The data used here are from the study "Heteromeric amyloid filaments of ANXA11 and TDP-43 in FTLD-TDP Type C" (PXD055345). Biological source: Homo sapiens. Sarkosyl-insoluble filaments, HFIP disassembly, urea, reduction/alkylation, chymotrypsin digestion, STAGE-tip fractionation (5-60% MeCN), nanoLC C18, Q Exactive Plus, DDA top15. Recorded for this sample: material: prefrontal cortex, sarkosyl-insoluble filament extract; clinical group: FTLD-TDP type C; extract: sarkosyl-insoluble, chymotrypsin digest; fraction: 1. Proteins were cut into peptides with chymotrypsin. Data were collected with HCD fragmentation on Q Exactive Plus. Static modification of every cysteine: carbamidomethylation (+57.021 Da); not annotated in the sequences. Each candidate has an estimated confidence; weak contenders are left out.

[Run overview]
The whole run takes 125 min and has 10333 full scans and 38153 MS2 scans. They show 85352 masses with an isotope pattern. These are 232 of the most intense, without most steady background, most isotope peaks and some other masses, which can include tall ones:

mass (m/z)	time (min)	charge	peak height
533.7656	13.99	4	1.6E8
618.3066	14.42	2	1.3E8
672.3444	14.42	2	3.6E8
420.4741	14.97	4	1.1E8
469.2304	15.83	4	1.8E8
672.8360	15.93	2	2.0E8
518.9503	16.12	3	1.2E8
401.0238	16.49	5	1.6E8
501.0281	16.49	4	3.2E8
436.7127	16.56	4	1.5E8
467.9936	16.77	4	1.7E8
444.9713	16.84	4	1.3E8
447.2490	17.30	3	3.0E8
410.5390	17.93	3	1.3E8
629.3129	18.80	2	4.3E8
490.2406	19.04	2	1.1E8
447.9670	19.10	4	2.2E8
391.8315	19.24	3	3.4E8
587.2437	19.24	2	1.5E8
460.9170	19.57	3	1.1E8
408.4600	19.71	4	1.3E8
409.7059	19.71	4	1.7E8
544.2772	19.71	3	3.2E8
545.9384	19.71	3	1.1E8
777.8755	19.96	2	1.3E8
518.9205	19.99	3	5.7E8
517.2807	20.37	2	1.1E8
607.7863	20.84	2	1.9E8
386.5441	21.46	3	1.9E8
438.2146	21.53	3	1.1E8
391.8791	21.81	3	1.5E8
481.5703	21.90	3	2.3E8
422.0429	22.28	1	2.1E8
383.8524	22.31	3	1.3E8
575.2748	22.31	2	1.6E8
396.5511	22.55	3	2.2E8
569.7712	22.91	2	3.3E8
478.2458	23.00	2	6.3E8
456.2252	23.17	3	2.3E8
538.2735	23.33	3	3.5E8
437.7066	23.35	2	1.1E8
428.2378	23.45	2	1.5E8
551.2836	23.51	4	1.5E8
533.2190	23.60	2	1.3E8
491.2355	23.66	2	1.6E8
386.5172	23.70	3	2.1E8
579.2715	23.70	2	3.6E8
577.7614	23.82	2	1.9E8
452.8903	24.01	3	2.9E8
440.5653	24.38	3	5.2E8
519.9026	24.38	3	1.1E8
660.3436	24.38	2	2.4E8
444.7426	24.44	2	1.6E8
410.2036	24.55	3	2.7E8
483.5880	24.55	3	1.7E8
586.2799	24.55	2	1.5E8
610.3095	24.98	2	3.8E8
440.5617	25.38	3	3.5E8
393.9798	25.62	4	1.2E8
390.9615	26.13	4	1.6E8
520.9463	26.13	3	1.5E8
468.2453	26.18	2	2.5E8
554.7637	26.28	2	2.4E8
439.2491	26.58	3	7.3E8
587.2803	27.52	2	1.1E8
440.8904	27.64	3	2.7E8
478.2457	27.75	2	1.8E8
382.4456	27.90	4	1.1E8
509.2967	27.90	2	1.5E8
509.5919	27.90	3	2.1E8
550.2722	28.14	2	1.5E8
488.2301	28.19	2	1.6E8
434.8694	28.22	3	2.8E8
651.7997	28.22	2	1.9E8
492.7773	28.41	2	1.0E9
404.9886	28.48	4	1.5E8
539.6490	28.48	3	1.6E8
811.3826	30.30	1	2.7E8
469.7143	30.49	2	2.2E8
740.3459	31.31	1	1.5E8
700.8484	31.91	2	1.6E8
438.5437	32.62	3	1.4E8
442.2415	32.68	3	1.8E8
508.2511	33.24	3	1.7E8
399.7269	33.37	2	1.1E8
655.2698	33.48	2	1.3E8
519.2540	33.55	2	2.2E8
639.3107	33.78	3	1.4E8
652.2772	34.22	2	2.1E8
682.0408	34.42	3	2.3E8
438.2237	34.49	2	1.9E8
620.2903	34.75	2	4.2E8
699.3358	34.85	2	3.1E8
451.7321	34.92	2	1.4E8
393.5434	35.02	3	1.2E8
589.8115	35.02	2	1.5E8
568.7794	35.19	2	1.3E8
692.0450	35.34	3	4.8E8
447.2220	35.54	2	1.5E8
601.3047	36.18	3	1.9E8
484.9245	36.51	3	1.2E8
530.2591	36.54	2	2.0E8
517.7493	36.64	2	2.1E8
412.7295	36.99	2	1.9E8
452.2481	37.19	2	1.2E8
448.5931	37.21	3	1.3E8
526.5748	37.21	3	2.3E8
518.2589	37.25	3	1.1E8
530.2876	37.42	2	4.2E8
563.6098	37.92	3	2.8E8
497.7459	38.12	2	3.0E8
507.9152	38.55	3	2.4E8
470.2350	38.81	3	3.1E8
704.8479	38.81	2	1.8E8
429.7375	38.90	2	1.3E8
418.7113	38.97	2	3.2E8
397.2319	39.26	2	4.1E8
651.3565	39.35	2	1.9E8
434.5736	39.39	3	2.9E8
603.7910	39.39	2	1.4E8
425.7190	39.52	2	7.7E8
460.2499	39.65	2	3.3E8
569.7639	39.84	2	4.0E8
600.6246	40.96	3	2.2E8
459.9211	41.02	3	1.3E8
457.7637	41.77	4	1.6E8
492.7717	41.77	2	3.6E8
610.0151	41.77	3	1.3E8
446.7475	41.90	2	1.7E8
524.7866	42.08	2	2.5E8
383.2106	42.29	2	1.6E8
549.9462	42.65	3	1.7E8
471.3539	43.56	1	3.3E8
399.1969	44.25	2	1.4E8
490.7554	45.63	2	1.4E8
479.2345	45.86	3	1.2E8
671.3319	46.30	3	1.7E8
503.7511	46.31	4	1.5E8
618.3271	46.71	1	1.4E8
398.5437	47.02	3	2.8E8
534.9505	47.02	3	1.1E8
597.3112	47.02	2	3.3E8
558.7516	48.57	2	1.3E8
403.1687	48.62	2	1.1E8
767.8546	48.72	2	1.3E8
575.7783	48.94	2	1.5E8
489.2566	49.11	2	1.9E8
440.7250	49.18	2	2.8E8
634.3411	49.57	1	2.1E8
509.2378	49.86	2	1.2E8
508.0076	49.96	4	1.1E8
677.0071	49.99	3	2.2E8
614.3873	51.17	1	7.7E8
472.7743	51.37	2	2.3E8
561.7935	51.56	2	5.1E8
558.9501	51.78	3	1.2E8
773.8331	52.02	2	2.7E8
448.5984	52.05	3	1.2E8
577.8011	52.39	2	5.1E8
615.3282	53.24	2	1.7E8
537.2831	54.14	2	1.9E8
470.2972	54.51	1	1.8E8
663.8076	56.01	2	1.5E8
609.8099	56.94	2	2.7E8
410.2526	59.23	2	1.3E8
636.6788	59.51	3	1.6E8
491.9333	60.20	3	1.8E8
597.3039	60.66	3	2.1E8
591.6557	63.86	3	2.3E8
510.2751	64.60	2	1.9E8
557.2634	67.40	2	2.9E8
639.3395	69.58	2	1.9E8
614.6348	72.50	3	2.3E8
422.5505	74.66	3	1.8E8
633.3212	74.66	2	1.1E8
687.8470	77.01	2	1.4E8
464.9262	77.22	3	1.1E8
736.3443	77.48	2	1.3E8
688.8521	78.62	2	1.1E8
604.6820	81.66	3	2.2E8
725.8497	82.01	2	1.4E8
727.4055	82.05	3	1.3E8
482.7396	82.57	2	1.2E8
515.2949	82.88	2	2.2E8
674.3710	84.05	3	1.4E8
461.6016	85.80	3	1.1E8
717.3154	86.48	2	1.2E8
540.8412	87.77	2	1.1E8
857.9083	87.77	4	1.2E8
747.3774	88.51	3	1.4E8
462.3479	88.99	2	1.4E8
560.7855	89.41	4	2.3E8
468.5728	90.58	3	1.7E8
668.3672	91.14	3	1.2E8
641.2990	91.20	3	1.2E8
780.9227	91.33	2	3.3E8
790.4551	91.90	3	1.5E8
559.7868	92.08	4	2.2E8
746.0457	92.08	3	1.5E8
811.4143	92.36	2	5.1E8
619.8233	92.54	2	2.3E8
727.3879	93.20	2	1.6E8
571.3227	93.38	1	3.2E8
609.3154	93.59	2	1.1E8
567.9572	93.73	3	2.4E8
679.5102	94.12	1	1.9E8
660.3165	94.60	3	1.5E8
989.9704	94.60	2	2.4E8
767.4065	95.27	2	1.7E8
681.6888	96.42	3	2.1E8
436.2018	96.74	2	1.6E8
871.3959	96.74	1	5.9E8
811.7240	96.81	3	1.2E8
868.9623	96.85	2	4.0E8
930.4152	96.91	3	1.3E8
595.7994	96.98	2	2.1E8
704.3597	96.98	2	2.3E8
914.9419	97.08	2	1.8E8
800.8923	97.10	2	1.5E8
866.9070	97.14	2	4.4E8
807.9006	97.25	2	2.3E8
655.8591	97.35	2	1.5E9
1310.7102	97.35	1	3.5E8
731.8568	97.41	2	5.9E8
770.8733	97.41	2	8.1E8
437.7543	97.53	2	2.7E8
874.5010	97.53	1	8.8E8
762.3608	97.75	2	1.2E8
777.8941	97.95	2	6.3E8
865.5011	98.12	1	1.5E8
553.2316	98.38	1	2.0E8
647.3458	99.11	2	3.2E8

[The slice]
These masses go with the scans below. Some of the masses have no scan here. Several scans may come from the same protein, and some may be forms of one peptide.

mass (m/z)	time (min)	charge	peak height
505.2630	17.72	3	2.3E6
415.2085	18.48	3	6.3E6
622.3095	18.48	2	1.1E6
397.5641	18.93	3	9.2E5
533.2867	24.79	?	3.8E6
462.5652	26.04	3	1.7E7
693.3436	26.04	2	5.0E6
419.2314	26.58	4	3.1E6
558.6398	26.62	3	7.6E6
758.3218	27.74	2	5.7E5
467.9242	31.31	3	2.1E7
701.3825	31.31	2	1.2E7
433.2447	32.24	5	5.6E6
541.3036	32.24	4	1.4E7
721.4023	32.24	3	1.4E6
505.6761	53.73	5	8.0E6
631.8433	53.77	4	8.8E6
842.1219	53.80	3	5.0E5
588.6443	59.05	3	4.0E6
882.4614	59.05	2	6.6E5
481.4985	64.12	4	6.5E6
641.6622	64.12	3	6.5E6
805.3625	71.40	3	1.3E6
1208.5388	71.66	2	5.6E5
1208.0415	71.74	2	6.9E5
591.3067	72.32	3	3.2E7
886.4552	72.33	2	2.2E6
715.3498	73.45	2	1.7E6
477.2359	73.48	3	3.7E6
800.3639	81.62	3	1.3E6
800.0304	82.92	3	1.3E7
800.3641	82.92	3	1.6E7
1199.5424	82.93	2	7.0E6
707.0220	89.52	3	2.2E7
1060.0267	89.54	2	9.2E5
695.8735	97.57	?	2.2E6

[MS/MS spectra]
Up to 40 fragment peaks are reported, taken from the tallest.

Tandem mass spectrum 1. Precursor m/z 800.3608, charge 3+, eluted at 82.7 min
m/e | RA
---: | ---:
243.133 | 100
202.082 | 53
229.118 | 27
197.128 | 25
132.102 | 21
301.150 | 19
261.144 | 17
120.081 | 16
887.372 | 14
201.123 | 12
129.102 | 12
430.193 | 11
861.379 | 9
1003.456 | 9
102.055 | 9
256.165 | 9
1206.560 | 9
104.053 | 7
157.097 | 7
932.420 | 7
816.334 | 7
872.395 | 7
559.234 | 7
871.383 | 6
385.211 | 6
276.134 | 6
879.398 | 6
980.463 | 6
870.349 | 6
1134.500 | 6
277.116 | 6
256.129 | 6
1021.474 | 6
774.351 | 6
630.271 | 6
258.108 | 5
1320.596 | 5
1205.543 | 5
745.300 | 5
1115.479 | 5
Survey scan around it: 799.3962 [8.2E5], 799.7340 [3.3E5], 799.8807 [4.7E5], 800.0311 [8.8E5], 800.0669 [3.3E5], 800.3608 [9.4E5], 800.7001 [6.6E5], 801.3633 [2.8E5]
Candidate peptides:
1. SNVEEADAAMAASPHAVDGN(deam)TVEL (70%)
2. SNVEEADAAMAASPHAVDGNTVEL at M+1 (5%)
From: Heterogeneous nuclear ribonucleoprotein A0 (HNRNPA0, Q13151), if the peptide is right
What each peak is (best match): y2-H2O 243.133, b2 202.082, internal VE 229.118, y1 132.102, b3 301.150, y2 261.144, b9 887.372, internal TV 201.123, b4 430.193, immonium E 102.055, immonium M 104.053, b8 816.334, b5 559.234, b9-NH3 870.349, internal ASP 256.129, b6 630.271, internal ADA 258.108, b7 745.300

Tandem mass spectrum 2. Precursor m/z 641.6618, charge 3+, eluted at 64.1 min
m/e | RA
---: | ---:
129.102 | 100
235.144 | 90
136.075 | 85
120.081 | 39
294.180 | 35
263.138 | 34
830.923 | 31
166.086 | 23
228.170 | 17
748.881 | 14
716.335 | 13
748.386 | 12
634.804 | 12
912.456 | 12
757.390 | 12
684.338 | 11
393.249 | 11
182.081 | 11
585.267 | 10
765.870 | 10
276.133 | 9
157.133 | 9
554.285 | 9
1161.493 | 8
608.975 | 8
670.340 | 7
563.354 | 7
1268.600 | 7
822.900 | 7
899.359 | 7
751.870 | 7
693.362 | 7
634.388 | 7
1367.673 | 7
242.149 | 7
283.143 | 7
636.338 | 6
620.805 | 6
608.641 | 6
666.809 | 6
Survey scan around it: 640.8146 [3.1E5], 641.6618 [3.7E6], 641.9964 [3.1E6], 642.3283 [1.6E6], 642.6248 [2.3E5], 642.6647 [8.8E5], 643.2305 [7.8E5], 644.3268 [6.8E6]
Candidate peptides:
1. VYFQNHDAADKAAVVKF (99%)
From: Heterogeneous nuclear ribonucleoprotein A0 (HNRNPA0, Q13151)
What each peak is: a2 235.144, immonium Y 136.075, immonium F 120.081, y2 294.180, b2 263.138, y15++ 830.923, y1 166.086, internal VK 228.170, y14-NH3++ 748.881, b13++ 716.335, y14-H2O++ 748.386, y16++ 912.456, y14++ 757.390, y3 393.249, b14++ 765.870, internal FQ 276.133, y15+++ 554.285, b10 1161.493, y16+++ M+1 608.975, y5 563.354, y13++ 693.362, y6 634.388, internal AAV 242.149, y12++ 636.338, y16+++ 608.641

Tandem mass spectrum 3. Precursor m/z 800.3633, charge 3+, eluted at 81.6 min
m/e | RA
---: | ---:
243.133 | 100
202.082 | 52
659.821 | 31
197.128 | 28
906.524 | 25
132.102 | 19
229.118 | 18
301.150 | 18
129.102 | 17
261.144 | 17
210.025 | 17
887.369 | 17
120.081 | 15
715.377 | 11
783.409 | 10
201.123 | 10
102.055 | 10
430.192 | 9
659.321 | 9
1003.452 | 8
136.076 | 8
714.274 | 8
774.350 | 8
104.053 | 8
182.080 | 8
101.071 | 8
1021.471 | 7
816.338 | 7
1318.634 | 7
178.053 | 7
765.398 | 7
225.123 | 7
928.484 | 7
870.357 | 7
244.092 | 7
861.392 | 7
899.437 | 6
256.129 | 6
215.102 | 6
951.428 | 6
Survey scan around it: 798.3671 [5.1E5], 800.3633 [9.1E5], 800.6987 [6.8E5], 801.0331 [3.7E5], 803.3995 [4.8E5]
Candidate peptides:
1. SNVEEADAAMAASPHAVDGNTVEL at M+1 (70%)
2. SNVEEADAAMAASPHAVDGN(deam)TVEL (15%)
From: Heterogeneous nuclear ribonucleoprotein A0 (HNRNPA0, Q13151)
What each peak is (best match): y2-H2O 243.133, b2 202.082, y1 132.102, internal VE 229.118, b3 301.150, y2 261.144, b9 887.369, internal TV 201.123, immonium E 102.055, b4 430.192, immonium M 104.053, b8 816.338, y9-H2O 899.437, internal ASP 256.129, internal VD 215.102

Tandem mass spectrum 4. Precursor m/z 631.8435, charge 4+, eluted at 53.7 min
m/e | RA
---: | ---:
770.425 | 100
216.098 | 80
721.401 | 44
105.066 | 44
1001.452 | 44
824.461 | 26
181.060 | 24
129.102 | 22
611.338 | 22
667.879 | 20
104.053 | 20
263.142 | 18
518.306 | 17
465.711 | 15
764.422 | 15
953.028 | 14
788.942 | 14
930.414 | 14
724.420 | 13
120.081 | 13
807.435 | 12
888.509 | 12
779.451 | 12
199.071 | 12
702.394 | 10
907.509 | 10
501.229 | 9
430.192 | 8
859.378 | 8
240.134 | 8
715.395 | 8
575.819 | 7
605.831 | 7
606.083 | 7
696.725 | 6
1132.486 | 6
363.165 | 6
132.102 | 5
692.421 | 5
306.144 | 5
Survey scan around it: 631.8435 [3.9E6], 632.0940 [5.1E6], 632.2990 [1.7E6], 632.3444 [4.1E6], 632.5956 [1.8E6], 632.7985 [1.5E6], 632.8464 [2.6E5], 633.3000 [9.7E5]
Candidate peptides:
1. SQFGTVEKAEIIADKQSGKKRGF (99%)
From: Heterogeneous nuclear ribonucleoprotein A0 (HNRNPA0, Q13151)
What each peak is: y21+++ 770.425, b2 216.098, y20+++ 721.401, y15++ 824.461, y11++ 611.338, y12++ 667.879, y9++ 518.306, y17++ 953.028, y14++ 788.942, y13++ 724.420, immonium F 120.081, y16++ 888.509, y7 779.451, b2-NH3 199.071, y19+++ 702.394, y8 907.509, y10++ 575.819, b3 363.165, y6 692.421, internal FGT 306.144
Likely also present: KAEDASGEAAAML (2+, m/z 632.30): y1 132.102, y2 263.142, b9 859.378, b10 930.414, b11 1001.452, b12 1132.486

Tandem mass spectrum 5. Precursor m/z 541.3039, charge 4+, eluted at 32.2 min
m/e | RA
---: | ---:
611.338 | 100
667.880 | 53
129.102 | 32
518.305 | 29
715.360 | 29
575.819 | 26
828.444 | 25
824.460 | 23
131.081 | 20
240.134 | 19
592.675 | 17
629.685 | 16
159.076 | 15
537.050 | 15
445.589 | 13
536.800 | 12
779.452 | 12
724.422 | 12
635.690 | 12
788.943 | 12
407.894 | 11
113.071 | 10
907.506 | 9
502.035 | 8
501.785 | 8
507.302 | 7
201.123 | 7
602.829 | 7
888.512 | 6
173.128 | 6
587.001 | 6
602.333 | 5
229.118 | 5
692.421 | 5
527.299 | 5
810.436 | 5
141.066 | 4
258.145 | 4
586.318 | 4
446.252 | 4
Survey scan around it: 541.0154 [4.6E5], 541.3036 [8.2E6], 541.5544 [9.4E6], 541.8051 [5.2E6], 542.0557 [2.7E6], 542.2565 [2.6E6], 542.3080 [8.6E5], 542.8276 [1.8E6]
Compared with scan 4, this peptide measures about 362.16 Da lighter. The peaks in common include scan 4's y9++, y10++, y11++, y12++, y13++, y14++, y15++ and y16++.
Candidate peptides:
1. GTVEKAEIIADKQSGKKRGF (99%)
From: Heterogeneous nuclear ribonucleoprotein A0 (HNRNPA0, Q13151)
What each peak is: y11++ 611.338, y12++ 667.880, y9++ 518.305, b7 715.360, y10++ 575.819, b8 828.444, y15++ 824.460, a2 131.081, b3-H2O 240.134, y16+++ 592.675, b2 159.076, prec-NH3++++ 537.050, y12+++ 445.589, prec-H2O++++ 536.800, y7 779.452, y13++ 724.422, y17+++ 635.690, y14++ 788.943, y11+++ 407.894, y8 907.506, y18++++ M+1 502.035, y18++++ 501.785, y4 507.302, internal TV 201.123, y11-NH3++ 602.829, y16++ 888.512, internal TV-CO 173.128, y11-H2O++ 602.333, internal VE 229.118, y6 692.421, b8-H2O 810.436, b2-H2O 141.066, b3 258.145, b6 586.318

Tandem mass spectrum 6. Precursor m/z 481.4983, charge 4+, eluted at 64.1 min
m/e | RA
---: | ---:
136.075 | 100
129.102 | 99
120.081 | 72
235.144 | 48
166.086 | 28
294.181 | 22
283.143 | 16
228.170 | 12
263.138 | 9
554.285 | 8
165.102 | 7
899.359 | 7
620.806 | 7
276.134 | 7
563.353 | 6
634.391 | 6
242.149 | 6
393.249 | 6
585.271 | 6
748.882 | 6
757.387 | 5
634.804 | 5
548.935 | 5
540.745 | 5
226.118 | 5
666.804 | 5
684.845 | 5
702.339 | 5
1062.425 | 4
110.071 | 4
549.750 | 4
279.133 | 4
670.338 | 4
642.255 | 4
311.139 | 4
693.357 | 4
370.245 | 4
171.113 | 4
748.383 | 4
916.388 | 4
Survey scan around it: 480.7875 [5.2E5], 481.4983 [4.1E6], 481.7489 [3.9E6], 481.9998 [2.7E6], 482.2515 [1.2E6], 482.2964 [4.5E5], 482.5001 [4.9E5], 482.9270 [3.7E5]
The same neutral mass as scan 2, in a different charge state and at about the same time. Shared peaks include scan 2's y1, y2, y3, y5, y6, y13++, y14++ and y15+++.
Candidate peptides:
1. VYFQNHDAADKAAVVKF (99%)
From: Heterogeneous nuclear ribonucleoprotein A0 (HNRNPA0, Q13151)
What each peak is: immonium Y 136.075, immonium F 120.081, a2 235.144, y1 166.086, y2 294.181, internal YF-CO 283.143, internal VK 228.170, b2 263.138, y15+++ 554.285, internal FQ 276.134, y5 563.353, y6 634.391, internal AAV 242.149, y3 393.249, y14-NH3++ 748.882, y14++ 757.387, y13-NH3++ 684.845, immonium H 110.071, internal YF 311.139, y13++ 693.357, internal KAAV 370.245, internal AV 171.113, y14-H2O++ 748.383

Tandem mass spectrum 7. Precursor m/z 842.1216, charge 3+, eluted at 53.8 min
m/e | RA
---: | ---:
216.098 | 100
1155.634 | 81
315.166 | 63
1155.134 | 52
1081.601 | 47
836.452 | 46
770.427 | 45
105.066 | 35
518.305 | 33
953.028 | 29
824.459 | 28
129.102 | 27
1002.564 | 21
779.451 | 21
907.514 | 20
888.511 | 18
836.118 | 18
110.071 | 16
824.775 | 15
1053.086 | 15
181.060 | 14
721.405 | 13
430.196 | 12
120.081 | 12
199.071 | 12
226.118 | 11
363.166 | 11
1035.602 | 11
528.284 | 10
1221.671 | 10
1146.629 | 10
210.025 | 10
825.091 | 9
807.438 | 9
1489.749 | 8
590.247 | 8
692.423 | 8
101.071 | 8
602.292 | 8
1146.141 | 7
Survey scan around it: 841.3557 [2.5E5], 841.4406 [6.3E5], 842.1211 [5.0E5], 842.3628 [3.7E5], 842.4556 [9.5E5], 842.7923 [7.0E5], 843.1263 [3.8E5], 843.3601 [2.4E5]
The same neutral mass as scan 4, in a different charge state and at about the same time. Shared peaks include that scan's y7, y8, y9++, y15++, y16++, y17++, y20+++ and y21+++.
Candidate peptides:
1. SQFGTVEKAEIIADKQSGKKRGF (99%)
From: Heterogeneous nuclear ribonucleoprotein A0 (HNRNPA0, Q13151)
What each peak is: b2 216.098, y21++ M+1 1155.634, internal ADK 315.166, y21++ 1155.134, y20++ 1081.601, prec-NH3+++ 836.452, y21+++ 770.427, y9++ 518.305, y17++ 953.028, y15++ 824.459, y18++ 1002.564, y7 779.451, y8 907.514, y16++ 888.511, prec-H2O+++ 836.118, y19++ 1053.086, y20+++ 721.405, immonium F 120.081, b2-NH3 199.071, b3 363.166, y9 1035.602, y11 1221.671, y21-NH3++ 1146.629, b14 1489.749, y6 692.423, immonium Q 101.071, b6-H2O 602.292

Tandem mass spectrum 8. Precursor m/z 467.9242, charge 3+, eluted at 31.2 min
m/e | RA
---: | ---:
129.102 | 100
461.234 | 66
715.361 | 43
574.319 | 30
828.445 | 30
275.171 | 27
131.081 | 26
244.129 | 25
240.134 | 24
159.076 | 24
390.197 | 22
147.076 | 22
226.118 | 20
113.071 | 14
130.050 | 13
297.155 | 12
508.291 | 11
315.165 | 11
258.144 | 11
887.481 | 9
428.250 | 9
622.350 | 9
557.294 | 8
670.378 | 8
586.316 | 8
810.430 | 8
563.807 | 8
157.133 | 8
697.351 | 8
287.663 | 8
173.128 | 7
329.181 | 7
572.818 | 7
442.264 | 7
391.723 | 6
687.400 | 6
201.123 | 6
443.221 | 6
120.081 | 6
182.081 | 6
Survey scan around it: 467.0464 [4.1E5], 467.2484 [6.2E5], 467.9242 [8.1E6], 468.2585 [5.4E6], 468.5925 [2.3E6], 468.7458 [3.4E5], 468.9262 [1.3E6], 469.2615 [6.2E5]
Compared with scan 5, the neutral mass is about 760.44 Da lighter. Recurring here: that scan's b2, b3, b6, b7 and b8. Shifted by that mass, divided by the ion's charge: scan 5's y8 to 147.076 (y1 here), y12++ to 287.663 (y5++ here), y16++ to 508.291 (y9++ here).
Candidate peptides:
1. GTVEKAEIIADKQ (99%)
From: Heterogeneous nuclear ribonucleoprotein A0 (HNRNPA0, Q13151)
What each peak is: y4 461.234, b7 715.361, y5 574.319, b8 828.445, y2 275.171, a2 131.081, internal DK 244.129, b3-H2O 240.134, b2 159.076, y3 390.197, y1 147.076, y1-NH3 130.050, y9++ 508.291, internal ADK 315.165, b3 258.144, y8 887.481, internal VEKA 428.250, y11++ 622.350, y5-NH3 557.294, y6-NH3 670.378, b6 586.316, b8-H2O 810.430, y10-H2O++ 563.807, b7-H2O 697.351, y5++ 287.663, internal TV-CO 173.128, internal EKA 329.181, y10++ 572.818, internal KAEI 442.264, y6 687.400, internal TV 201.123, y4-H2O 443.221

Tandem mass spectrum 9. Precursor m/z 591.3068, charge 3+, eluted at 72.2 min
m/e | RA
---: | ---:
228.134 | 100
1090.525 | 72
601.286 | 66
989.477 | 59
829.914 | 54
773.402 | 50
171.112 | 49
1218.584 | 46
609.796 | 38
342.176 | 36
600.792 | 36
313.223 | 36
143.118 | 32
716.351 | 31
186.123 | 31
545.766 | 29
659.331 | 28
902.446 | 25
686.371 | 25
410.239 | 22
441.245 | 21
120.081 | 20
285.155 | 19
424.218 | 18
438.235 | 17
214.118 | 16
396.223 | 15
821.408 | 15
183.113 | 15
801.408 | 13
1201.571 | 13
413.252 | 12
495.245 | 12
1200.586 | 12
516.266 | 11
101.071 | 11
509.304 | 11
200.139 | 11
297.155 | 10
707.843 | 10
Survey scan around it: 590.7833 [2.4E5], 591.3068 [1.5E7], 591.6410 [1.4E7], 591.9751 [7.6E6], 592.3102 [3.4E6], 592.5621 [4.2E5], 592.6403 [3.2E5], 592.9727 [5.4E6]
Candidate peptides:
1. IGGLNVQTSESGLRGHF (99%)
From: Heterogeneous nuclear ribonucleoprotein A0 (HNRNPA0, Q13151)
What each peak is: b3 228.134, y10 1090.525, y11-NH3++ 601.286, y9 989.477, y16++ 829.914, y7 773.402, b2 171.112, y11 1218.584, y11++ 609.796, internal NVQ 342.176, y11-H2O++ 600.792, a2 143.118, y13++ 716.351, internal NV-CO 186.123, y10++ 545.766, y12++ 659.331, y8 902.446, y6 686.371, immonium F 120.081, internal GLN 285.155, b5-NH3 438.235, internal NV 214.118, y16-NH3++ 821.408, y15++ 801.408, y9++ 495.245, y4 516.266, immonium Q 101.071, a3 200.139, y13-NH3++ 707.843

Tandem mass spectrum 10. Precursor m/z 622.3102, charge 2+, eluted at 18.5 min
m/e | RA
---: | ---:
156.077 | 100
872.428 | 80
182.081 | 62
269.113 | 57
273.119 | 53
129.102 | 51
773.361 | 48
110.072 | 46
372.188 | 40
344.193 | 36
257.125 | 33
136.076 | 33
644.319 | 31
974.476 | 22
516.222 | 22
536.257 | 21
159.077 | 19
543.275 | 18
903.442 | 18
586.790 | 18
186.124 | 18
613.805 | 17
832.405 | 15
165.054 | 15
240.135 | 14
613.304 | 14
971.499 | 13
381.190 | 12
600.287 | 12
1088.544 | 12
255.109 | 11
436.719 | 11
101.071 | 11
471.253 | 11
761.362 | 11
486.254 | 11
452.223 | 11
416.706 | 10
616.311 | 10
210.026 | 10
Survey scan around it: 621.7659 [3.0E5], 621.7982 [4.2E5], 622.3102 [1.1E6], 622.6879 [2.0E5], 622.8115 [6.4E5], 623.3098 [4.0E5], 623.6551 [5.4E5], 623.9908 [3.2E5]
Candidate peptides:
1. ASNVVEKCVTH (99%)
From: Pumilio homolog 1 (PUM1, Q14671) (or a close relative)
What each peak is: y1 156.077, y7 872.428, b3 273.119, y6 773.361, immonium H 110.072, b4 372.188, a4 344.193, y2 257.125, y5 644.319, y4 516.222, b10-NH3++ 536.257, b2 159.077, y9++ 543.275, y10++ 586.790, prec-H2O++ M+1 613.805, prec-H2O++ 613.304, y8 971.499, b10 1088.544, b3-H2O 255.109, y7++ 436.719, b5 471.253, y8++ 486.254

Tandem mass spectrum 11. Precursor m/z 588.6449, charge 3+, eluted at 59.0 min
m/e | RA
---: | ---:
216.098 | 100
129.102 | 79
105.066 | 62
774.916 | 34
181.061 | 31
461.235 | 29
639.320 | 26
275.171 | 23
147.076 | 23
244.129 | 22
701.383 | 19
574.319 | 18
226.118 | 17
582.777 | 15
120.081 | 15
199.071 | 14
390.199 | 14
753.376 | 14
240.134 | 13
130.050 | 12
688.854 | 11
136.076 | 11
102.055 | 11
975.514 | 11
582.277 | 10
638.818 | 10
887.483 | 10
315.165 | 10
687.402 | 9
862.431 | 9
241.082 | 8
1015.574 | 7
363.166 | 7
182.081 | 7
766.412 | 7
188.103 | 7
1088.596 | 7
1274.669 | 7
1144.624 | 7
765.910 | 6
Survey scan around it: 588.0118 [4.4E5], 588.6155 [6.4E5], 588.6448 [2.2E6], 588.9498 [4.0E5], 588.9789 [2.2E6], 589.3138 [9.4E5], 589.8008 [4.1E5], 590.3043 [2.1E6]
Compared with scan 8, the neutral mass is about 362.16 Da heavier. Shared peaks include that scan's y1, y2, y3, y4, y5, y6 and y8.
Candidate peptides:
1. SQFGTVEKAEIIADKQ (99%)
From: Heterogeneous nuclear ribonucleoprotein A0 (HNRNPA0, Q13151)
What each peak is: b2 216.098, y14++ 774.916, y4 461.235, y2 275.171, y1 147.076, internal DK 244.129, y13++ 701.383, y5 574.319, immonium F 120.081, b2-NH3 199.071, y3 390.199, y1-NH3 130.050, immonium E 102.055, y8 887.483, internal ADK 315.165, y6 687.402, y9 1015.574, b3 363.166, y14-H2O++ M+1 766.412, a2 188.103, y10 1144.624, y14-H2O++ 765.910

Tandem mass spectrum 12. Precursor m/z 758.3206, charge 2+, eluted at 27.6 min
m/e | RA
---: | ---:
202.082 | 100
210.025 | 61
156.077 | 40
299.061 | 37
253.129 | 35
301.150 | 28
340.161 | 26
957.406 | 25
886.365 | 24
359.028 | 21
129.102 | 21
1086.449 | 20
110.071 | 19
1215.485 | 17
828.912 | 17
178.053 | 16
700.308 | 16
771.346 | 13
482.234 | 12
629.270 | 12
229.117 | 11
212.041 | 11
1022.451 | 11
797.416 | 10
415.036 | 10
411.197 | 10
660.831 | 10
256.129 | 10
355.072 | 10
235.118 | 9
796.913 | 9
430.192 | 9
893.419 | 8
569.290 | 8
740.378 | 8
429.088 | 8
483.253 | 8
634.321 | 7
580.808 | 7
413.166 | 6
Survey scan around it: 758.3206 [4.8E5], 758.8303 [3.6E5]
Candidate peptides:
1. SNVEEADAAM(ox)AASPH (99%)
From: Heterogeneous nuclear ribonucleoprotein A0 (HNRNPA0, Q13151)
What each peak is: b2 202.082, y1 156.077, y2 253.129, b3 301.150, y3 340.161, y10 957.406, y9 886.365, y11 1086.449, immonium H 110.071, y12 1215.485, y7 700.308, y8 771.346, y5 482.234, y6 629.270, internal VE 229.117, y11-CH4SO 1022.451, y4 411.197, internal ASP 256.129, y2-H2O 235.118, b4 430.192, b4-NH3 413.166

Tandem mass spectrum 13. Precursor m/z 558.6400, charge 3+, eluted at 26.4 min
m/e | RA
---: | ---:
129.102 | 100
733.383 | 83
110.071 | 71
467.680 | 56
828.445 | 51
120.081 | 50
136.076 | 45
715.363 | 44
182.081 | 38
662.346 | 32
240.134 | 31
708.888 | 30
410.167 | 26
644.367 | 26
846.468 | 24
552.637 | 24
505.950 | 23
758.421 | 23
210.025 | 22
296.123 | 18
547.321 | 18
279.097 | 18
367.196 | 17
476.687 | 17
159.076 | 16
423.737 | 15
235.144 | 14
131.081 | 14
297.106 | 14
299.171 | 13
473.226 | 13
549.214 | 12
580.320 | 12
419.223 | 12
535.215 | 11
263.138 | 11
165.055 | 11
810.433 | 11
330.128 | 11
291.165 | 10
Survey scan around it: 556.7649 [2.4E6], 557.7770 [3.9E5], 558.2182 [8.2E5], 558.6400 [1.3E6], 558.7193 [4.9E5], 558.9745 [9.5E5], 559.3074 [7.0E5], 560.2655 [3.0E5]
Compared with scan 8, this peptide measures about 272.15 Da heavier. Recurring here: scan 8's b2, b7 and b8. Moved by the same mass: that scan's y1 to 419.223 (y4 here), y2 to 547.321 (y5 here), y3 to 662.346 (y6 here), y4 to 733.383 (y7 here), y5 to 846.468 (y8 here).
Candidate peptides:
1. GTVEKAEIIADKQSGK (99%)
From: Heterogeneous nuclear ribonucleoprotein A0 (HNRNPA0, Q13151)
What each peak is: y1-H2O 129.102, y7 733.383, b8 828.445, b7 715.363, y6 662.346, b3-H2O 240.134, y13++ 708.888, y12++ 644.367, y8 846.468, prec-H2O+++ 552.637, y14+++ 505.950, y14++ 758.421, y5 547.321, y7++ 367.196, b2 159.076, y8++ 423.737, a2 131.081, y11++ 580.320, y4 419.223, b8-H2O 810.433, y3 291.165

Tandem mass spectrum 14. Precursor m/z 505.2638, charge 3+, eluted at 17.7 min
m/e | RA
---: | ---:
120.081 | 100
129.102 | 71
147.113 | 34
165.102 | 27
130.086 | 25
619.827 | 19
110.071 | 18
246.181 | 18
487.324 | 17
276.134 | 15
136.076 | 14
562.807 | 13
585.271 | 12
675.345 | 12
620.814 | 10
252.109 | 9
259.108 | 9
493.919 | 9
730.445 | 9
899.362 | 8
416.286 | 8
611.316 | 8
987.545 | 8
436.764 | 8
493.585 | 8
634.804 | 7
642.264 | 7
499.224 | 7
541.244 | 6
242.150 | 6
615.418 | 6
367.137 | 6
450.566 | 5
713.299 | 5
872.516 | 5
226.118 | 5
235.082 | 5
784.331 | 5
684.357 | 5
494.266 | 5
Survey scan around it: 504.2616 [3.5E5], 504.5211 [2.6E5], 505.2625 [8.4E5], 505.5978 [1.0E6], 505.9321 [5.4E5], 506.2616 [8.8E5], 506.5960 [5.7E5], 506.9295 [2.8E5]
Candidate peptides:
1. FQNHDAADKAAVVK (99%)
From: Heterogeneous nuclear ribonucleoprotein A0 (HNRNPA0, Q13151)
What each peak is: immonium F 120.081, y1-H2O 129.102, y1 147.113, y1-NH3 130.086, y12++ 619.827, immonium H 110.071, y2 246.181, y5 487.324, b2 276.134, y11++ 562.807, b11++ 585.271, internal NH 252.109, b2-NH3 259.108, y7 730.445, b8 899.362, y4 416.286, y12-NH3++ 611.316, y10 987.545, y9++ 436.764, b12++ 634.804, b5 642.264, internal AAV 242.150, y6 615.418, internal NHD 367.137, b6 713.299, y9 872.516, b7 784.331

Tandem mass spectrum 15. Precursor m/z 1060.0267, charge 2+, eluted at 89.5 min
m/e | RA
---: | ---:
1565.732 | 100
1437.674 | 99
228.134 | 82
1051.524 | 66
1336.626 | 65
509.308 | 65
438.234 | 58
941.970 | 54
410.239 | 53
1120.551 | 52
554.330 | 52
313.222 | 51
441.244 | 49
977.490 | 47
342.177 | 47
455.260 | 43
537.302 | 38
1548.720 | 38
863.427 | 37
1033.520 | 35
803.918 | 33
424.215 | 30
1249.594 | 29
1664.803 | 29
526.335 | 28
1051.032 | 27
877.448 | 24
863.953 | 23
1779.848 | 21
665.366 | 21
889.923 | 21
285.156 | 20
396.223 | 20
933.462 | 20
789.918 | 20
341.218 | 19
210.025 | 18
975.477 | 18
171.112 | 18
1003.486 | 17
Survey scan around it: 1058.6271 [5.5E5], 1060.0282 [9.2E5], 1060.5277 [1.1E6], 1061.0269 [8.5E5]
Against scan 9, this peptide measures about 347.14 Da heavier. Shared peaks include scan 9's b2 and b3. Moved by the same mass: scan 9's y6 to 1033.520 (y9 here), y7 to 1120.551 (y10 here), y8 to 1249.594 (y11 here), y9 to 1336.626 (y12 here), y10 to 1437.674 (y13 here).
Candidate peptides:
1. IGGLNVQTSESGLRGHFEAF (99%)
From: Heterogeneous nuclear ribonucleoprotein A0 (HNRNPA0, Q13151)
What each peak is: y14 1565.732, y13 1437.674, b3 228.134, prec-NH3++ 1051.524, y12 1336.626, b5-NH3 438.234, b18++ 941.970, y10 1120.551, b6 554.330, a4 313.222, b19++ 977.490, internal NVQ 342.177, b5 455.260, b6-NH3 537.302, y9 1033.520, b16++ 803.918, y11 1249.594, y15 1664.803, a6 526.335, prec-H2O++ 1051.032, b17++ 877.448, b7-NH3 665.366, y16++ 889.923, internal GLN 285.156, b18-NH3++ 933.462, b4 341.218, b2 171.112, y19++ 1003.486

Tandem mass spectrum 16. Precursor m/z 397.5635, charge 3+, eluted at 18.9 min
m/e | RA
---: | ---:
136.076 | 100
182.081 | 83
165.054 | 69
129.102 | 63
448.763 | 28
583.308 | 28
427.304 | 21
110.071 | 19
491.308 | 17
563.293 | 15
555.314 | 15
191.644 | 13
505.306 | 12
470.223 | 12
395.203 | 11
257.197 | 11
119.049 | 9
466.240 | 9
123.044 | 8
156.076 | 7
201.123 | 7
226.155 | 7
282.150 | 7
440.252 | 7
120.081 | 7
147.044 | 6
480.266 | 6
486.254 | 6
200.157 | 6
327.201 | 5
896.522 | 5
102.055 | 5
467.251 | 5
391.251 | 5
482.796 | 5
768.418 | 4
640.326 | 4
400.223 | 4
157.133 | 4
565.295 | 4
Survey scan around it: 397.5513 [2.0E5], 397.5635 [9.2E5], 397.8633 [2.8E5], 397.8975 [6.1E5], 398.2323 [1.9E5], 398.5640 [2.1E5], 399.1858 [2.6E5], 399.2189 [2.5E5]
Candidate peptides:
1. KKAVPKEDIY (99%)
From: Heterogeneous nuclear ribonucleoprotein A0 (HNRNPA0, Q13151)
What each peak is: immonium Y 136.076, y1 182.081, b2++ 129.102, b8++ 448.763, internal PKEDI 583.308, b4 427.304, b9++ 505.306, internal PKED 470.223, b2 257.197, internal PK 226.155, b8-NH3++ 440.252, internal KEDI 486.254, b8 896.522, immonium E 102.055, b7++ 391.251

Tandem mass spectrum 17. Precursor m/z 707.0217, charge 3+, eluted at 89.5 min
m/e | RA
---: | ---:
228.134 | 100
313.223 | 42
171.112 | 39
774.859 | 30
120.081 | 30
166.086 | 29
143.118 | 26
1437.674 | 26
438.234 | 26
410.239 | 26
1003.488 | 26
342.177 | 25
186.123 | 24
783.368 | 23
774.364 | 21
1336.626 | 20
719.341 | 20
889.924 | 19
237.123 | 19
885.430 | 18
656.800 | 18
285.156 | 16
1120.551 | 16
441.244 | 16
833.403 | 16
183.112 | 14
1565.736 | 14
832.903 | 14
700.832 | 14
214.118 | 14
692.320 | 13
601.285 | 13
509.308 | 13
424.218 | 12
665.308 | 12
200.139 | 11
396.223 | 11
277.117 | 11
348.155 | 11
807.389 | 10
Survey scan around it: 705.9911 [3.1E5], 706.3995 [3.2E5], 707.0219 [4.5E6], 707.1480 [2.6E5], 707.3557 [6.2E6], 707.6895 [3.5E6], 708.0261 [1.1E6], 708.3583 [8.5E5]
The same neutral mass as scan 15, in a different charge state and at about the same time. The peaks in common include scan 15's b2, b3, y10, y12, y13, y14, y16++ and y19++.
Candidate peptides:
1. IGGLNVQTSESGLRGHFEAF (99%)
From: Heterogeneous nuclear ribonucleoprotein A0 (HNRNPA0, Q13151)
What each peak is: b3 228.134, b2 171.112, y14-NH3++ 774.859, immonium F 120.081, y1 166.086, a2 143.118, y13 1437.674, b5-NH3 438.234, y19++ 1003.488, internal NVQ 342.177, internal NV-CO 186.123, y14++ 783.368, y14-H2O++ 774.364, y12 1336.626, y13++ 719.341, y16++ 889.924, y2 237.123, internal GLN 285.156, y10 1120.551, y15++ M+1 833.403, y14 1565.736, y15++ 832.903, internal NV 214.118, a3 200.139, internal FE 277.117, y3-H2O 348.155

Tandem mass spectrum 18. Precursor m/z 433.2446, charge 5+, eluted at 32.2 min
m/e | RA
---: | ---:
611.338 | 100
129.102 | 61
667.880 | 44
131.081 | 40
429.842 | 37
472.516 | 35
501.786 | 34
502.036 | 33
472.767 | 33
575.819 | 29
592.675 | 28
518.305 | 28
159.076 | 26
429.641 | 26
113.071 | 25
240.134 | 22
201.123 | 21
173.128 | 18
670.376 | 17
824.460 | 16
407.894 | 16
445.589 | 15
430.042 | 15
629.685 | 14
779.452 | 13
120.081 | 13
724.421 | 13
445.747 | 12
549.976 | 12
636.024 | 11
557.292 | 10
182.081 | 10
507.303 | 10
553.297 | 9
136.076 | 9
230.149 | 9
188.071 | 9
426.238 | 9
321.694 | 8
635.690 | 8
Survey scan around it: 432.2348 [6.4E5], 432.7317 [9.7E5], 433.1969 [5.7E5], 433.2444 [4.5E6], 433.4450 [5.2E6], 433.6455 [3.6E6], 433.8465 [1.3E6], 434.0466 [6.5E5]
Same neutral mass as scan 5, in a different charge state and at about the same time. The peaks in common include scan 5's y11++, y11+++, y12++, y12+++, y13++, y15++, y16+++ and y17+++.
Candidate peptides:
1. GTVEKAEIIADKQSGKKRGF (99%)
From: Heterogeneous nuclear ribonucleoprotein A0 (HNRNPA0, Q13151)
What each peak is: y11++ 611.338, y12++ 667.880, a2 131.081, prec-NH3^5 429.842, y10++ 575.819, y16+++ 592.675, y9++ 518.305, b2 159.076, prec-H2O^5 429.641, b3-H2O 240.134, internal TV 201.123, internal TV-CO 173.128, y15++ 824.460, y11+++ 407.894, y12+++ 445.589, prec-NH3^5 M+1 430.042, y7 779.452, immonium F 120.081, y13++ 724.421, y8-NH3++ 445.747, y15+++ 549.976, y17+++ M+1 636.024, y4 507.303, a3 230.149, y17+++ 635.690

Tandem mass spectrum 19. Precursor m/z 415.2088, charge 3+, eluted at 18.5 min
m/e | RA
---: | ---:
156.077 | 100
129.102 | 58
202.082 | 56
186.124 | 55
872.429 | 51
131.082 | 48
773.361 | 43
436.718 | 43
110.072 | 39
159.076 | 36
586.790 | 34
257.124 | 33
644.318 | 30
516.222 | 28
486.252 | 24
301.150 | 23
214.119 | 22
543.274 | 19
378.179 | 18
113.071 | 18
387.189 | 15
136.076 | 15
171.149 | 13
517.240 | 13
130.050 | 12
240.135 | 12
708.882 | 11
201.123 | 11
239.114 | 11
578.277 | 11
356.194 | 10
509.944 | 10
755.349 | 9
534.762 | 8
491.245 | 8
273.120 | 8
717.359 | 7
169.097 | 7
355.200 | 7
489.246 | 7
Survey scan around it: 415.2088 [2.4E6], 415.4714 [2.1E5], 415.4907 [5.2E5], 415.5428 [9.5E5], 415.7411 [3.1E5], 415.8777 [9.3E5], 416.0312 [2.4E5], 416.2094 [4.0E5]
The same neutral mass as scan 10, in a different charge state and at about the same time. Recurring here: that scan's y4, y5, y6, y7, y7++, y8++, y9++ and y10++.
Candidate peptides:
1. ASNVVEKCVTH (99%)
From: Pumilio homolog 1 (PUM1, Q14671) (or a close relative)
What each peak is: y1 156.077, internal SN 202.082, internal NV-CO 186.124, y7 872.429, a2 131.082, y6 773.361, y7++ 436.718, immonium H 110.072, b2 159.076, y10++ 586.790, y2 257.124, y5 644.318, y4 516.222, y8++ 486.252, internal SNV 301.150, internal NV 214.119, y9++ 543.274, y6-H2O++ 378.179, internal VT 201.123, y2-H2O 239.114, y10-NH3++ 578.277, y3 356.194, y6-H2O 755.349, y9-NH3++ 534.762, b3 273.120, internal KCVT 489.246

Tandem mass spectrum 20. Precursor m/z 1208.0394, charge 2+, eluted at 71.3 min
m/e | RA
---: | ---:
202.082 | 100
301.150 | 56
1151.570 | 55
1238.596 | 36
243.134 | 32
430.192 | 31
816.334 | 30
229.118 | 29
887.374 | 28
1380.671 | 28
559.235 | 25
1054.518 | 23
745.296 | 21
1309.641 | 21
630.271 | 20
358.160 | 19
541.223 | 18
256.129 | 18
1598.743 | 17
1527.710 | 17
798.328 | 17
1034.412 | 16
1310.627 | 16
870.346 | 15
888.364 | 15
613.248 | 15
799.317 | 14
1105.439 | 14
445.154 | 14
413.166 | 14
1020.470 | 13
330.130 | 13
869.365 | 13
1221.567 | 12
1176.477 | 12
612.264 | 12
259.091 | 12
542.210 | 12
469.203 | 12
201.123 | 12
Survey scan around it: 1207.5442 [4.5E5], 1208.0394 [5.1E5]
Candidate peptides:
1. SNVEEADAAM(ox)AASPHAVDGNTVEL at M+1 (99%)
From: Heterogeneous nuclear ribonucleoprotein A0 (HNRNPA0, Q13151)
What each peak is: b2 202.082, b3 301.150, y11 1151.570, y12 1238.596, y2-H2O 243.134, b4 430.192, b8 816.334, internal VE 229.118, b9 887.374, y14 1380.671, b5 559.235, y10 1054.518, b7 745.296, y13 1309.641, b6 630.271, internal VEE 358.160, b5-H2O 541.223, internal ASP 256.129, y16 1598.743, y15 1527.710, b8-H2O 798.328, b10 1034.412, b9-NH3 870.346, b6-NH3 613.248, b8-NH3 799.317, b11 1105.439, internal EEAD 445.154, b4-NH3 413.166, internal EEA 330.130, b9-H2O 869.365, y12-NH3 1221.567, b12 1176.477, b6-H2O 612.264, internal EE 259.091, b5-NH3 542.210, internal TV 201.123

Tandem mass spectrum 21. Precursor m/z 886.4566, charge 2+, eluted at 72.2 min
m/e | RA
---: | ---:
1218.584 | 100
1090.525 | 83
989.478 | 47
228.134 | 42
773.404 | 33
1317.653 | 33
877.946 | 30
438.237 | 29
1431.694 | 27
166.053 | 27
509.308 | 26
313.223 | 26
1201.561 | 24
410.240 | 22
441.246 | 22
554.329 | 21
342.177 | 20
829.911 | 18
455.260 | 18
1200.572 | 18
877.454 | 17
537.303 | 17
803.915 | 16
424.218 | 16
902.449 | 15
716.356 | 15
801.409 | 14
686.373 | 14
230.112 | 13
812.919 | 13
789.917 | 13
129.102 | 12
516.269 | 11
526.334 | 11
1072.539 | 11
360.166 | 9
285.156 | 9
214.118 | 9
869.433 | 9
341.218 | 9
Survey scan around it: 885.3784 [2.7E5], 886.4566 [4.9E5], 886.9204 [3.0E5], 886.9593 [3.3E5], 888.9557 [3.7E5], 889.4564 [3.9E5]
The same neutral mass as scan 9, at another charge and at about the same time. The peaks in common include that scan's y7, y8, y9, y10, y11, y13++, y15++ and y16++.
Candidate peptides:
1. IGGLNVQTSESGLRGHF (99%)
From: Heterogeneous nuclear ribonucleoprotein A0 (HNRNPA0, Q13151)
What each peak is: y11 1218.584, y10 1090.525, y9 989.478, b3 228.134, y7 773.404, y12 1317.653, prec-NH3++ 877.946, b5-NH3 438.237, y13 1431.694, a4 313.223, y11-NH3 1201.561, b6 554.329, internal NVQ 342.177, y16++ 829.911, b5 455.260, y11-H2O 1200.572, prec-H2O++ 877.454, b6-NH3 537.303, b16++ 803.915, y8 902.449, y13++ 716.356, y15++ 801.409, y6 686.373, internal QT 230.112, y4 516.269, a6 526.334, y3 360.166, internal GLN 285.156, internal NV 214.118, b4 341.218

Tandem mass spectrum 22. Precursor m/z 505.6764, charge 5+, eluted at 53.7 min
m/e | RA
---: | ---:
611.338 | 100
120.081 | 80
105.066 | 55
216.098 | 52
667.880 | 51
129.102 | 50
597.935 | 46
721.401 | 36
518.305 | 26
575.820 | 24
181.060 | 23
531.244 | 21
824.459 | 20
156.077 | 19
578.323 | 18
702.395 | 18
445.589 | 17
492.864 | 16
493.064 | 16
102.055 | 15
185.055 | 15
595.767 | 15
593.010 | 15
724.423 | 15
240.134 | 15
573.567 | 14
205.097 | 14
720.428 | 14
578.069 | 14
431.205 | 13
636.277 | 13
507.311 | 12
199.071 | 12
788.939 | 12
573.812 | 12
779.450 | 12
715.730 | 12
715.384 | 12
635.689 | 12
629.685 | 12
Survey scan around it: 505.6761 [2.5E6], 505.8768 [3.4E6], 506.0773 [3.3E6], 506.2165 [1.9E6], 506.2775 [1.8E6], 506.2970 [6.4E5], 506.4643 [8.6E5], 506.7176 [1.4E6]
Same neutral mass as scan 4, in a different charge state and at about the same time. The peaks in common include scan 4's y10++, y11++, y12++, y13++, y14++, y15++, y19+++ and y20+++.
Candidate peptides:
1. SQFGTVEKAEIIADKQSGKKRGF (99%)
From: Heterogeneous nuclear ribonucleoprotein A0 (HNRNPA0, Q13151)
What each peak is: y11++ 611.338, immonium F 120.081, b2 216.098, y12++ 667.880, y20+++ 721.401, y9++ 518.305, y10++ 575.820, y15++ 824.459, y19+++ 702.395, y12+++ 445.589, immonium E 102.055, y13++ 724.423, y2-H2O 205.097, b2-NH3 199.071, y14++ 788.939, y7 779.450, y17+++ 635.689

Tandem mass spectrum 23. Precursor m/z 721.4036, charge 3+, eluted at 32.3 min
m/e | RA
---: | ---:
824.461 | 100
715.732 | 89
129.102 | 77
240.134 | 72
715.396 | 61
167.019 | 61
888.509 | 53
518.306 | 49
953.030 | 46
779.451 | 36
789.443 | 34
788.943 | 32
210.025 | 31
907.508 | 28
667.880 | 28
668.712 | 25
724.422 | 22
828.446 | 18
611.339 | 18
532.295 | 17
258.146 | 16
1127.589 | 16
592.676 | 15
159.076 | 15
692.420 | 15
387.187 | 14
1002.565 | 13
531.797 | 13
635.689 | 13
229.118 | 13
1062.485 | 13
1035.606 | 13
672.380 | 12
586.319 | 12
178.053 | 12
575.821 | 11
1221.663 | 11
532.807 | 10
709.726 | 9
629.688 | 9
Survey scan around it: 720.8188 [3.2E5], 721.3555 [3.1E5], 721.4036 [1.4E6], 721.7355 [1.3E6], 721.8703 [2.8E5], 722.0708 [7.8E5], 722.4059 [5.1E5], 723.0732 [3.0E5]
The same neutral mass as scan 18, in a different charge state and at about the same time. The peaks in common include that scan's y7, y9++, y10++, y11++, y12++, y13++, y15++ and y17+++.
Candidate peptides:
1. GTVEKAEIIADKQSGKKRGF (99%)
From: Heterogeneous nuclear ribonucleoprotein A0 (HNRNPA0, Q13151)
What each peak is: y15++ 824.461, prec-NH3+++ 715.732, b3-H2O 240.134, prec-H2O+++ 715.396, y16++ 888.509, y9++ 518.306, y17++ 953.030, y7 779.451, y14++ M+1 789.443, y14++ 788.943, y8 907.508, y12++ 667.880, y18+++ 668.712, y13++ 724.422, b8 828.446, y11++ 611.339, b3 258.146, b11 1127.589, b2 159.076, y6 692.420, b4 387.187, y18++ 1002.565, y17+++ 635.689, internal VE 229.118, y9 1035.606, b6 586.319, y10++ 575.821, y11 1221.663

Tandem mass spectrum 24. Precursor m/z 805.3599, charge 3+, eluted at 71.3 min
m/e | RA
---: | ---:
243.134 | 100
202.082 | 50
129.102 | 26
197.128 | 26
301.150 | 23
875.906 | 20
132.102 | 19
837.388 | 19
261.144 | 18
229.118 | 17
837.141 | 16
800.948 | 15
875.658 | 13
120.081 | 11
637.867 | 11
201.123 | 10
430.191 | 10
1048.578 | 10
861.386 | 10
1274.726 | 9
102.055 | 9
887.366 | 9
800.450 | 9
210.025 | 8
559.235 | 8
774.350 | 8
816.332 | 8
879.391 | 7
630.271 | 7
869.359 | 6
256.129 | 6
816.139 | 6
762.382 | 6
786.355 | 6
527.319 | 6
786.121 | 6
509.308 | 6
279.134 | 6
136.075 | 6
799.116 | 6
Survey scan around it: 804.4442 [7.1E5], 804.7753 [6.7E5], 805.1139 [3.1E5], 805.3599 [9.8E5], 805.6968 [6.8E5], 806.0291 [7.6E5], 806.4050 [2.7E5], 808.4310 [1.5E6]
Relative to scan 12, the neutral mass is about 898.43 Da heavier. The peaks in common include that scan's b2, b3 and b4.
Candidate peptides:
1. SNVEEADAAM(ox)AASPHAVDGNTVEL (90%)
From: Heterogeneous nuclear ribonucleoprotein A0 (HNRNPA0, Q13151)
What each peak is: y2-H2O 243.134, b2 202.082, b3 301.150, y1 132.102, y2 261.144, internal VE 229.118, internal TV 201.123, b4 430.191, immonium E 102.055, b9 887.366, b5 559.235, b8 816.332, b6 630.271, b9-H2O 869.359, internal ASP 256.129

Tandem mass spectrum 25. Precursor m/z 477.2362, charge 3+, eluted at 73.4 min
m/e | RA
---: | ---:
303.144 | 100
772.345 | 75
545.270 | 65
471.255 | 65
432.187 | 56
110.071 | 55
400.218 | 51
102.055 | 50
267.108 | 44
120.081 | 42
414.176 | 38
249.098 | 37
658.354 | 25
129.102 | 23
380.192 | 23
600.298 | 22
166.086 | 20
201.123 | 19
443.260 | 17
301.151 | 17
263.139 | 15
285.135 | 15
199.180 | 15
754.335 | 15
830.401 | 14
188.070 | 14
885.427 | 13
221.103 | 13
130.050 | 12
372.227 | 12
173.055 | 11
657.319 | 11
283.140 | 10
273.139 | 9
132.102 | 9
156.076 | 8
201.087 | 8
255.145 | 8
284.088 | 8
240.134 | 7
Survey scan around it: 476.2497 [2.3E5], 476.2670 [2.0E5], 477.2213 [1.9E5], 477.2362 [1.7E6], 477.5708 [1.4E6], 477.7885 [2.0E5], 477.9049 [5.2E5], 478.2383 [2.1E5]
Candidate peptides:
1. KGDVAEGDLIEHF (99%)
From: Heterogeneous nuclear ribonucleoprotein A0 (HNRNPA0, Q13151)
What each peak is: y2 303.144, b8 772.345, y4 545.270, b5 471.255, y3 432.187, immonium H 110.071, b4 400.218, immonium E 102.055, internal EH 267.108, immonium F 120.081, y3-H2O 414.176, internal EH-H2O 249.098, y5 658.354, internal IEH 380.192, b6 600.298, y1 166.086, a5 443.260, b3 301.151, y2-H2O 285.135, b8-H2O 754.335, y7 830.401, b9 885.427, internal GD 173.055, b7 657.319, b3-H2O 283.140, y4++ 273.139, internal AE 201.087

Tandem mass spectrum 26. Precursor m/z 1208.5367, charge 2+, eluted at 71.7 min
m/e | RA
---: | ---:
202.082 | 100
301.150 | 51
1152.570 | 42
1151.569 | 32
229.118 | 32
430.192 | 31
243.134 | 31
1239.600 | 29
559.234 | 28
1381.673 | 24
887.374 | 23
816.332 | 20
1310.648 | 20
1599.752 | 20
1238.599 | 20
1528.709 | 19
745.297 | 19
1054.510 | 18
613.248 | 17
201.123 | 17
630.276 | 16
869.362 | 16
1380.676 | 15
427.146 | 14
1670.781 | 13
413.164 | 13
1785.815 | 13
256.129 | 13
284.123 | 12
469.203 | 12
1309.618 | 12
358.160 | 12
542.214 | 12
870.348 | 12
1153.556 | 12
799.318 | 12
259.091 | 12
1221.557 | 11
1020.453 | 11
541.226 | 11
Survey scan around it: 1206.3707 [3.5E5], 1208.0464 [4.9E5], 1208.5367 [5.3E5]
Candidate peptides:
1. SNVEEADAAM(ox)AASPHAVDGNTVEL at M+2 (85%)
From: Heterogeneous nuclear ribonucleoprotein A0 (HNRNPA0, Q13151)
What each peak is: b2 202.082, b3 301.150, y11 M+1 1152.570, y11 1151.569, internal VE 229.118, b4 430.192, y2-H2O 243.134, y12 M+1 1239.600, b5 559.234, y14 M+1 1381.673, b9 887.374, b8 816.332, y12 1238.599, b7 745.297, y10 1054.510, b6-NH3 613.248, internal TV 201.123, b6 630.276, b9-H2O 869.362, y14 1380.676, b4-NH3 413.164, internal ASP 256.129, b3-NH3 284.123, y13 1309.618, internal VEE 358.160, b5-NH3 542.214, b9-NH3 870.348, b8-NH3 799.318, internal EE 259.091, y12-NH3 1221.557, b5-H2O 541.226

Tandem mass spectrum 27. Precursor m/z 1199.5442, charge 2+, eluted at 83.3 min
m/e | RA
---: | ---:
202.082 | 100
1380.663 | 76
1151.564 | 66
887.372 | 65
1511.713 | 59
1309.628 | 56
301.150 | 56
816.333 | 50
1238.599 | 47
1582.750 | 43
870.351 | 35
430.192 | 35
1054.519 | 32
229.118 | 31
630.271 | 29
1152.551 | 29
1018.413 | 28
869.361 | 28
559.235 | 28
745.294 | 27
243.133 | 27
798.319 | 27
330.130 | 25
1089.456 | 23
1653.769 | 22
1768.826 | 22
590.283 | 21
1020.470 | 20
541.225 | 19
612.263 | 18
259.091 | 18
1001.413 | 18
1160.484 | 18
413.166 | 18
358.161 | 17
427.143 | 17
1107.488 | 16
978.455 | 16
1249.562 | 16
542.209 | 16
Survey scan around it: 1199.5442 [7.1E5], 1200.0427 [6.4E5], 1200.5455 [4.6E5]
Relative to scan 24, the neutral mass is about 15.98 Da lighter. Shared peaks include that scan's b2, b3, b4, b5, b6, b8 and b9.
Candidate peptides:
1. SNVEEADAAMAASPHAVDGNTVEL (99%)
From: Heterogeneous nuclear ribonucleoprotein A0 (HNRNPA0, Q13151)
What each peak is: b2 202.082, y14 1380.663, y11 1151.564, b9 887.372, y15 1511.713, y13 1309.628, b3 301.150, b8 816.333, y12 1238.599, y16 1582.750, b9-NH3 870.351, b4 430.192, y10 1054.519, internal VE 229.118, b6 630.271, b10 1018.413, b9-H2O 869.361, b5 559.235, b7 745.294, y2-H2O 243.133, b8-H2O 798.319, internal EEA 330.130, b11 1089.456, y18 1768.826, b5-H2O 541.225, b6-H2O 612.263, internal EE 259.091, b12 1160.484, b4-NH3 413.166, internal VEE 358.161, b5-NH3 542.209

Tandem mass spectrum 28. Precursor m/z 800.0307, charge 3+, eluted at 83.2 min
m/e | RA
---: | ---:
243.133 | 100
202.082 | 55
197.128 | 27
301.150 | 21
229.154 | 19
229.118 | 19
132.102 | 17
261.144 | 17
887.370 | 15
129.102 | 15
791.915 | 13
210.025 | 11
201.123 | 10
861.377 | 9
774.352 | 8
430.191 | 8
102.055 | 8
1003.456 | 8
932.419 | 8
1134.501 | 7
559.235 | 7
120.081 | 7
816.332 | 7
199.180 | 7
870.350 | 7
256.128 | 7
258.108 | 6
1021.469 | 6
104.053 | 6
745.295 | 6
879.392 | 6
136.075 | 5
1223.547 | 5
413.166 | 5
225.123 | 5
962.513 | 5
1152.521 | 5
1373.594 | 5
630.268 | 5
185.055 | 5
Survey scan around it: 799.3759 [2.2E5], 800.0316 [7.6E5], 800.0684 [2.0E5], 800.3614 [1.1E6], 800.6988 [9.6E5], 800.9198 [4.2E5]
Same neutral mass as scan 27, at another charge and at about the same time. The peaks in common include scan 27's b2, b3, b4, b5, b6, b7, b8 and b9.
Candidate peptides:
1. SNVEEADAAMAASPHAVDGNTVEL (90%)
From: Heterogeneous nuclear ribonucleoprotein A0 (HNRNPA0, Q13151)
What each peak is: y2-H2O 243.133, b2 202.082, b3 301.150, internal VE 229.118, y1 132.102, y2 261.144, b9 887.370, internal TV 201.123, b4 430.191, immonium E 102.055, b5 559.235, b8 816.332, b9-NH3 870.350, internal ASP 256.128, internal ADA 258.108, immonium M 104.053, b7 745.295, b4-NH3 413.166, b6 630.268, b2-NH3 185.055

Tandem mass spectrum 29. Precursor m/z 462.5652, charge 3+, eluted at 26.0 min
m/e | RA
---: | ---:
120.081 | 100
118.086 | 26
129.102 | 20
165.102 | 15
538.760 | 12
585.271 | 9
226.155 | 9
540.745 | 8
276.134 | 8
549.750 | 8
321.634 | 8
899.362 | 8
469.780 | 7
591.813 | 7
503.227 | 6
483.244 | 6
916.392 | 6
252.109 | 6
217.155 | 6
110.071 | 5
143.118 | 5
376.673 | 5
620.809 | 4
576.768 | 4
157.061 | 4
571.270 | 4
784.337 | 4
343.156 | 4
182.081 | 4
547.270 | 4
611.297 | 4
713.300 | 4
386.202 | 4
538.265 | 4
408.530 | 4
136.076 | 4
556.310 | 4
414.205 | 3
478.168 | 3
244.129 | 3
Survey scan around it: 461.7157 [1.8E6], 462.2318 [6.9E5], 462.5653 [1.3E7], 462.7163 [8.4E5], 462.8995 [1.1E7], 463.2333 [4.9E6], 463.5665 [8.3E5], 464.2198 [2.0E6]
Relative to scan 14, the neutral mass is about 128.10 Da lighter. Recurring here: that scan's b2, b6, b7, b8 and b11++. Moved by the same mass: scan 14's y2 to 118.086 (y1 here).
Candidate peptides:
1. FQNHDAADKAAVV (99%)
From: Heterogeneous nuclear ribonucleoprotein A0 (HNRNPA0, Q13151)
What each peak is: immonium F 120.081, y1 118.086, b11++ 585.271, b10-H2O++ 540.745, b2 276.134, b10++ 549.750, b5++ 321.634, b8 899.362, internal NH 252.109, y2 217.155, immonium H 110.071, b7 784.337, y11-NH3++ 547.270, y12-NH3++ 611.297, b6 713.300, internal AADK 386.202, internal DK 244.129

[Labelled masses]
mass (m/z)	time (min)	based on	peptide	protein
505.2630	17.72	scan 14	FQNHDAADKAAVVK	HNRNPA0
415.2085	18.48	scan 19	ASNVVEKCVTH	PUM1 (or a close relative)
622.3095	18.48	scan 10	ASNVVEKCVTH	PUM1 (or a close relative)
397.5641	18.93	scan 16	KKAVPKEDIY	HNRNPA0
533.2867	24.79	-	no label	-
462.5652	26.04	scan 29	FQNHDAADKAAVV	HNRNPA0
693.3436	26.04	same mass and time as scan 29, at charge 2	FQNHDAADKAAVV	HNRNPA0
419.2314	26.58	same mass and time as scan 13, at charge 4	GTVEKAEIIADKQSGK	HNRNPA0
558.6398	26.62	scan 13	GTVEKAEIIADKQSGK	HNRNPA0
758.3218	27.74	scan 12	SNVEEADAAM(ox)AASPH	HNRNPA0
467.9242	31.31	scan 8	GTVEKAEIIADKQ	HNRNPA0
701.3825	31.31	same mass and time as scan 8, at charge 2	GTVEKAEIIADKQ	HNRNPA0
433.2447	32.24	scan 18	GTVEKAEIIADKQSGKKRGF	HNRNPA0
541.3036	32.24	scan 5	GTVEKAEIIADKQSGKKRGF	HNRNPA0
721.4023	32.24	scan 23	GTVEKAEIIADKQSGKKRGF	HNRNPA0
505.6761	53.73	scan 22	SQFGTVEKAEIIADKQSGKKRGF	HNRNPA0
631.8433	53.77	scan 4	SQFGTVEKAEIIADKQSGKKRGF	HNRNPA0
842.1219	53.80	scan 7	SQFGTVEKAEIIADKQSGKKRGF	HNRNPA0
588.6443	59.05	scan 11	SQFGTVEKAEIIADKQ	HNRNPA0
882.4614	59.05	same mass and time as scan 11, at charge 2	SQFGTVEKAEIIADKQ	HNRNPA0
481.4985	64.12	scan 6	VYFQNHDAADKAAVVKF	HNRNPA0
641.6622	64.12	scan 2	VYFQNHDAADKAAVVKF	HNRNPA0
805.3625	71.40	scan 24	SNVEEADAAM(ox)AASPHAVDGNTVEL	HNRNPA0
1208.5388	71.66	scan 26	SNVEEADAAM(ox)AASPHAVDGNTVEL at M+2	HNRNPA0
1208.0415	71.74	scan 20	SNVEEADAAM(ox)AASPHAVDGNTVEL at M+1	HNRNPA0
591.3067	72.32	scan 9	IGGLNVQTSESGLRGHF	HNRNPA0
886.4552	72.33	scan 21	IGGLNVQTSESGLRGHF	HNRNPA0
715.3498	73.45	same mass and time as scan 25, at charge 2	KGDVAEGDLIEHF	HNRNPA0
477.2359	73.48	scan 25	KGDVAEGDLIEHF	HNRNPA0
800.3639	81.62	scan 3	SNVEEADAAMAASPHAVDGNTVEL at M+1 (uncertain)	HNRNPA0
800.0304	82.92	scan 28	SNVEEADAAMAASPHAVDGNTVEL	HNRNPA0
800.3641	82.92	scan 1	SNVEEADAAMAASPHAVDGN(deam)TVEL (uncertain)	HNRNPA0, if the peptide is right
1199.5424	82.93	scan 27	SNVEEADAAMAASPHAVDGNTVEL	HNRNPA0
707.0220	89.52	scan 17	IGGLNVQTSESGLRGHFEAF	HNRNPA0
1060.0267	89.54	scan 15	IGGLNVQTSESGLRGHFEAF	HNRNPA0
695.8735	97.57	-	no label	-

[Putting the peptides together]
- Scans 2, 3, 4, 5, 6, 7, 8, 9, 11, 12, 13, 14, 15, 16, 17, 18, 20, 21, 22, 23, 24, 25, 26, 27, 28 and 29: 14 peptides of Heterogeneous nuclear ribonucleoprotein A0 (HNRNPA0, Q13151). These scans cover residues 11-30, 56-79, 106-141, 144-160 and 171-180 of its 305 residues. Scan 1 may belong here too.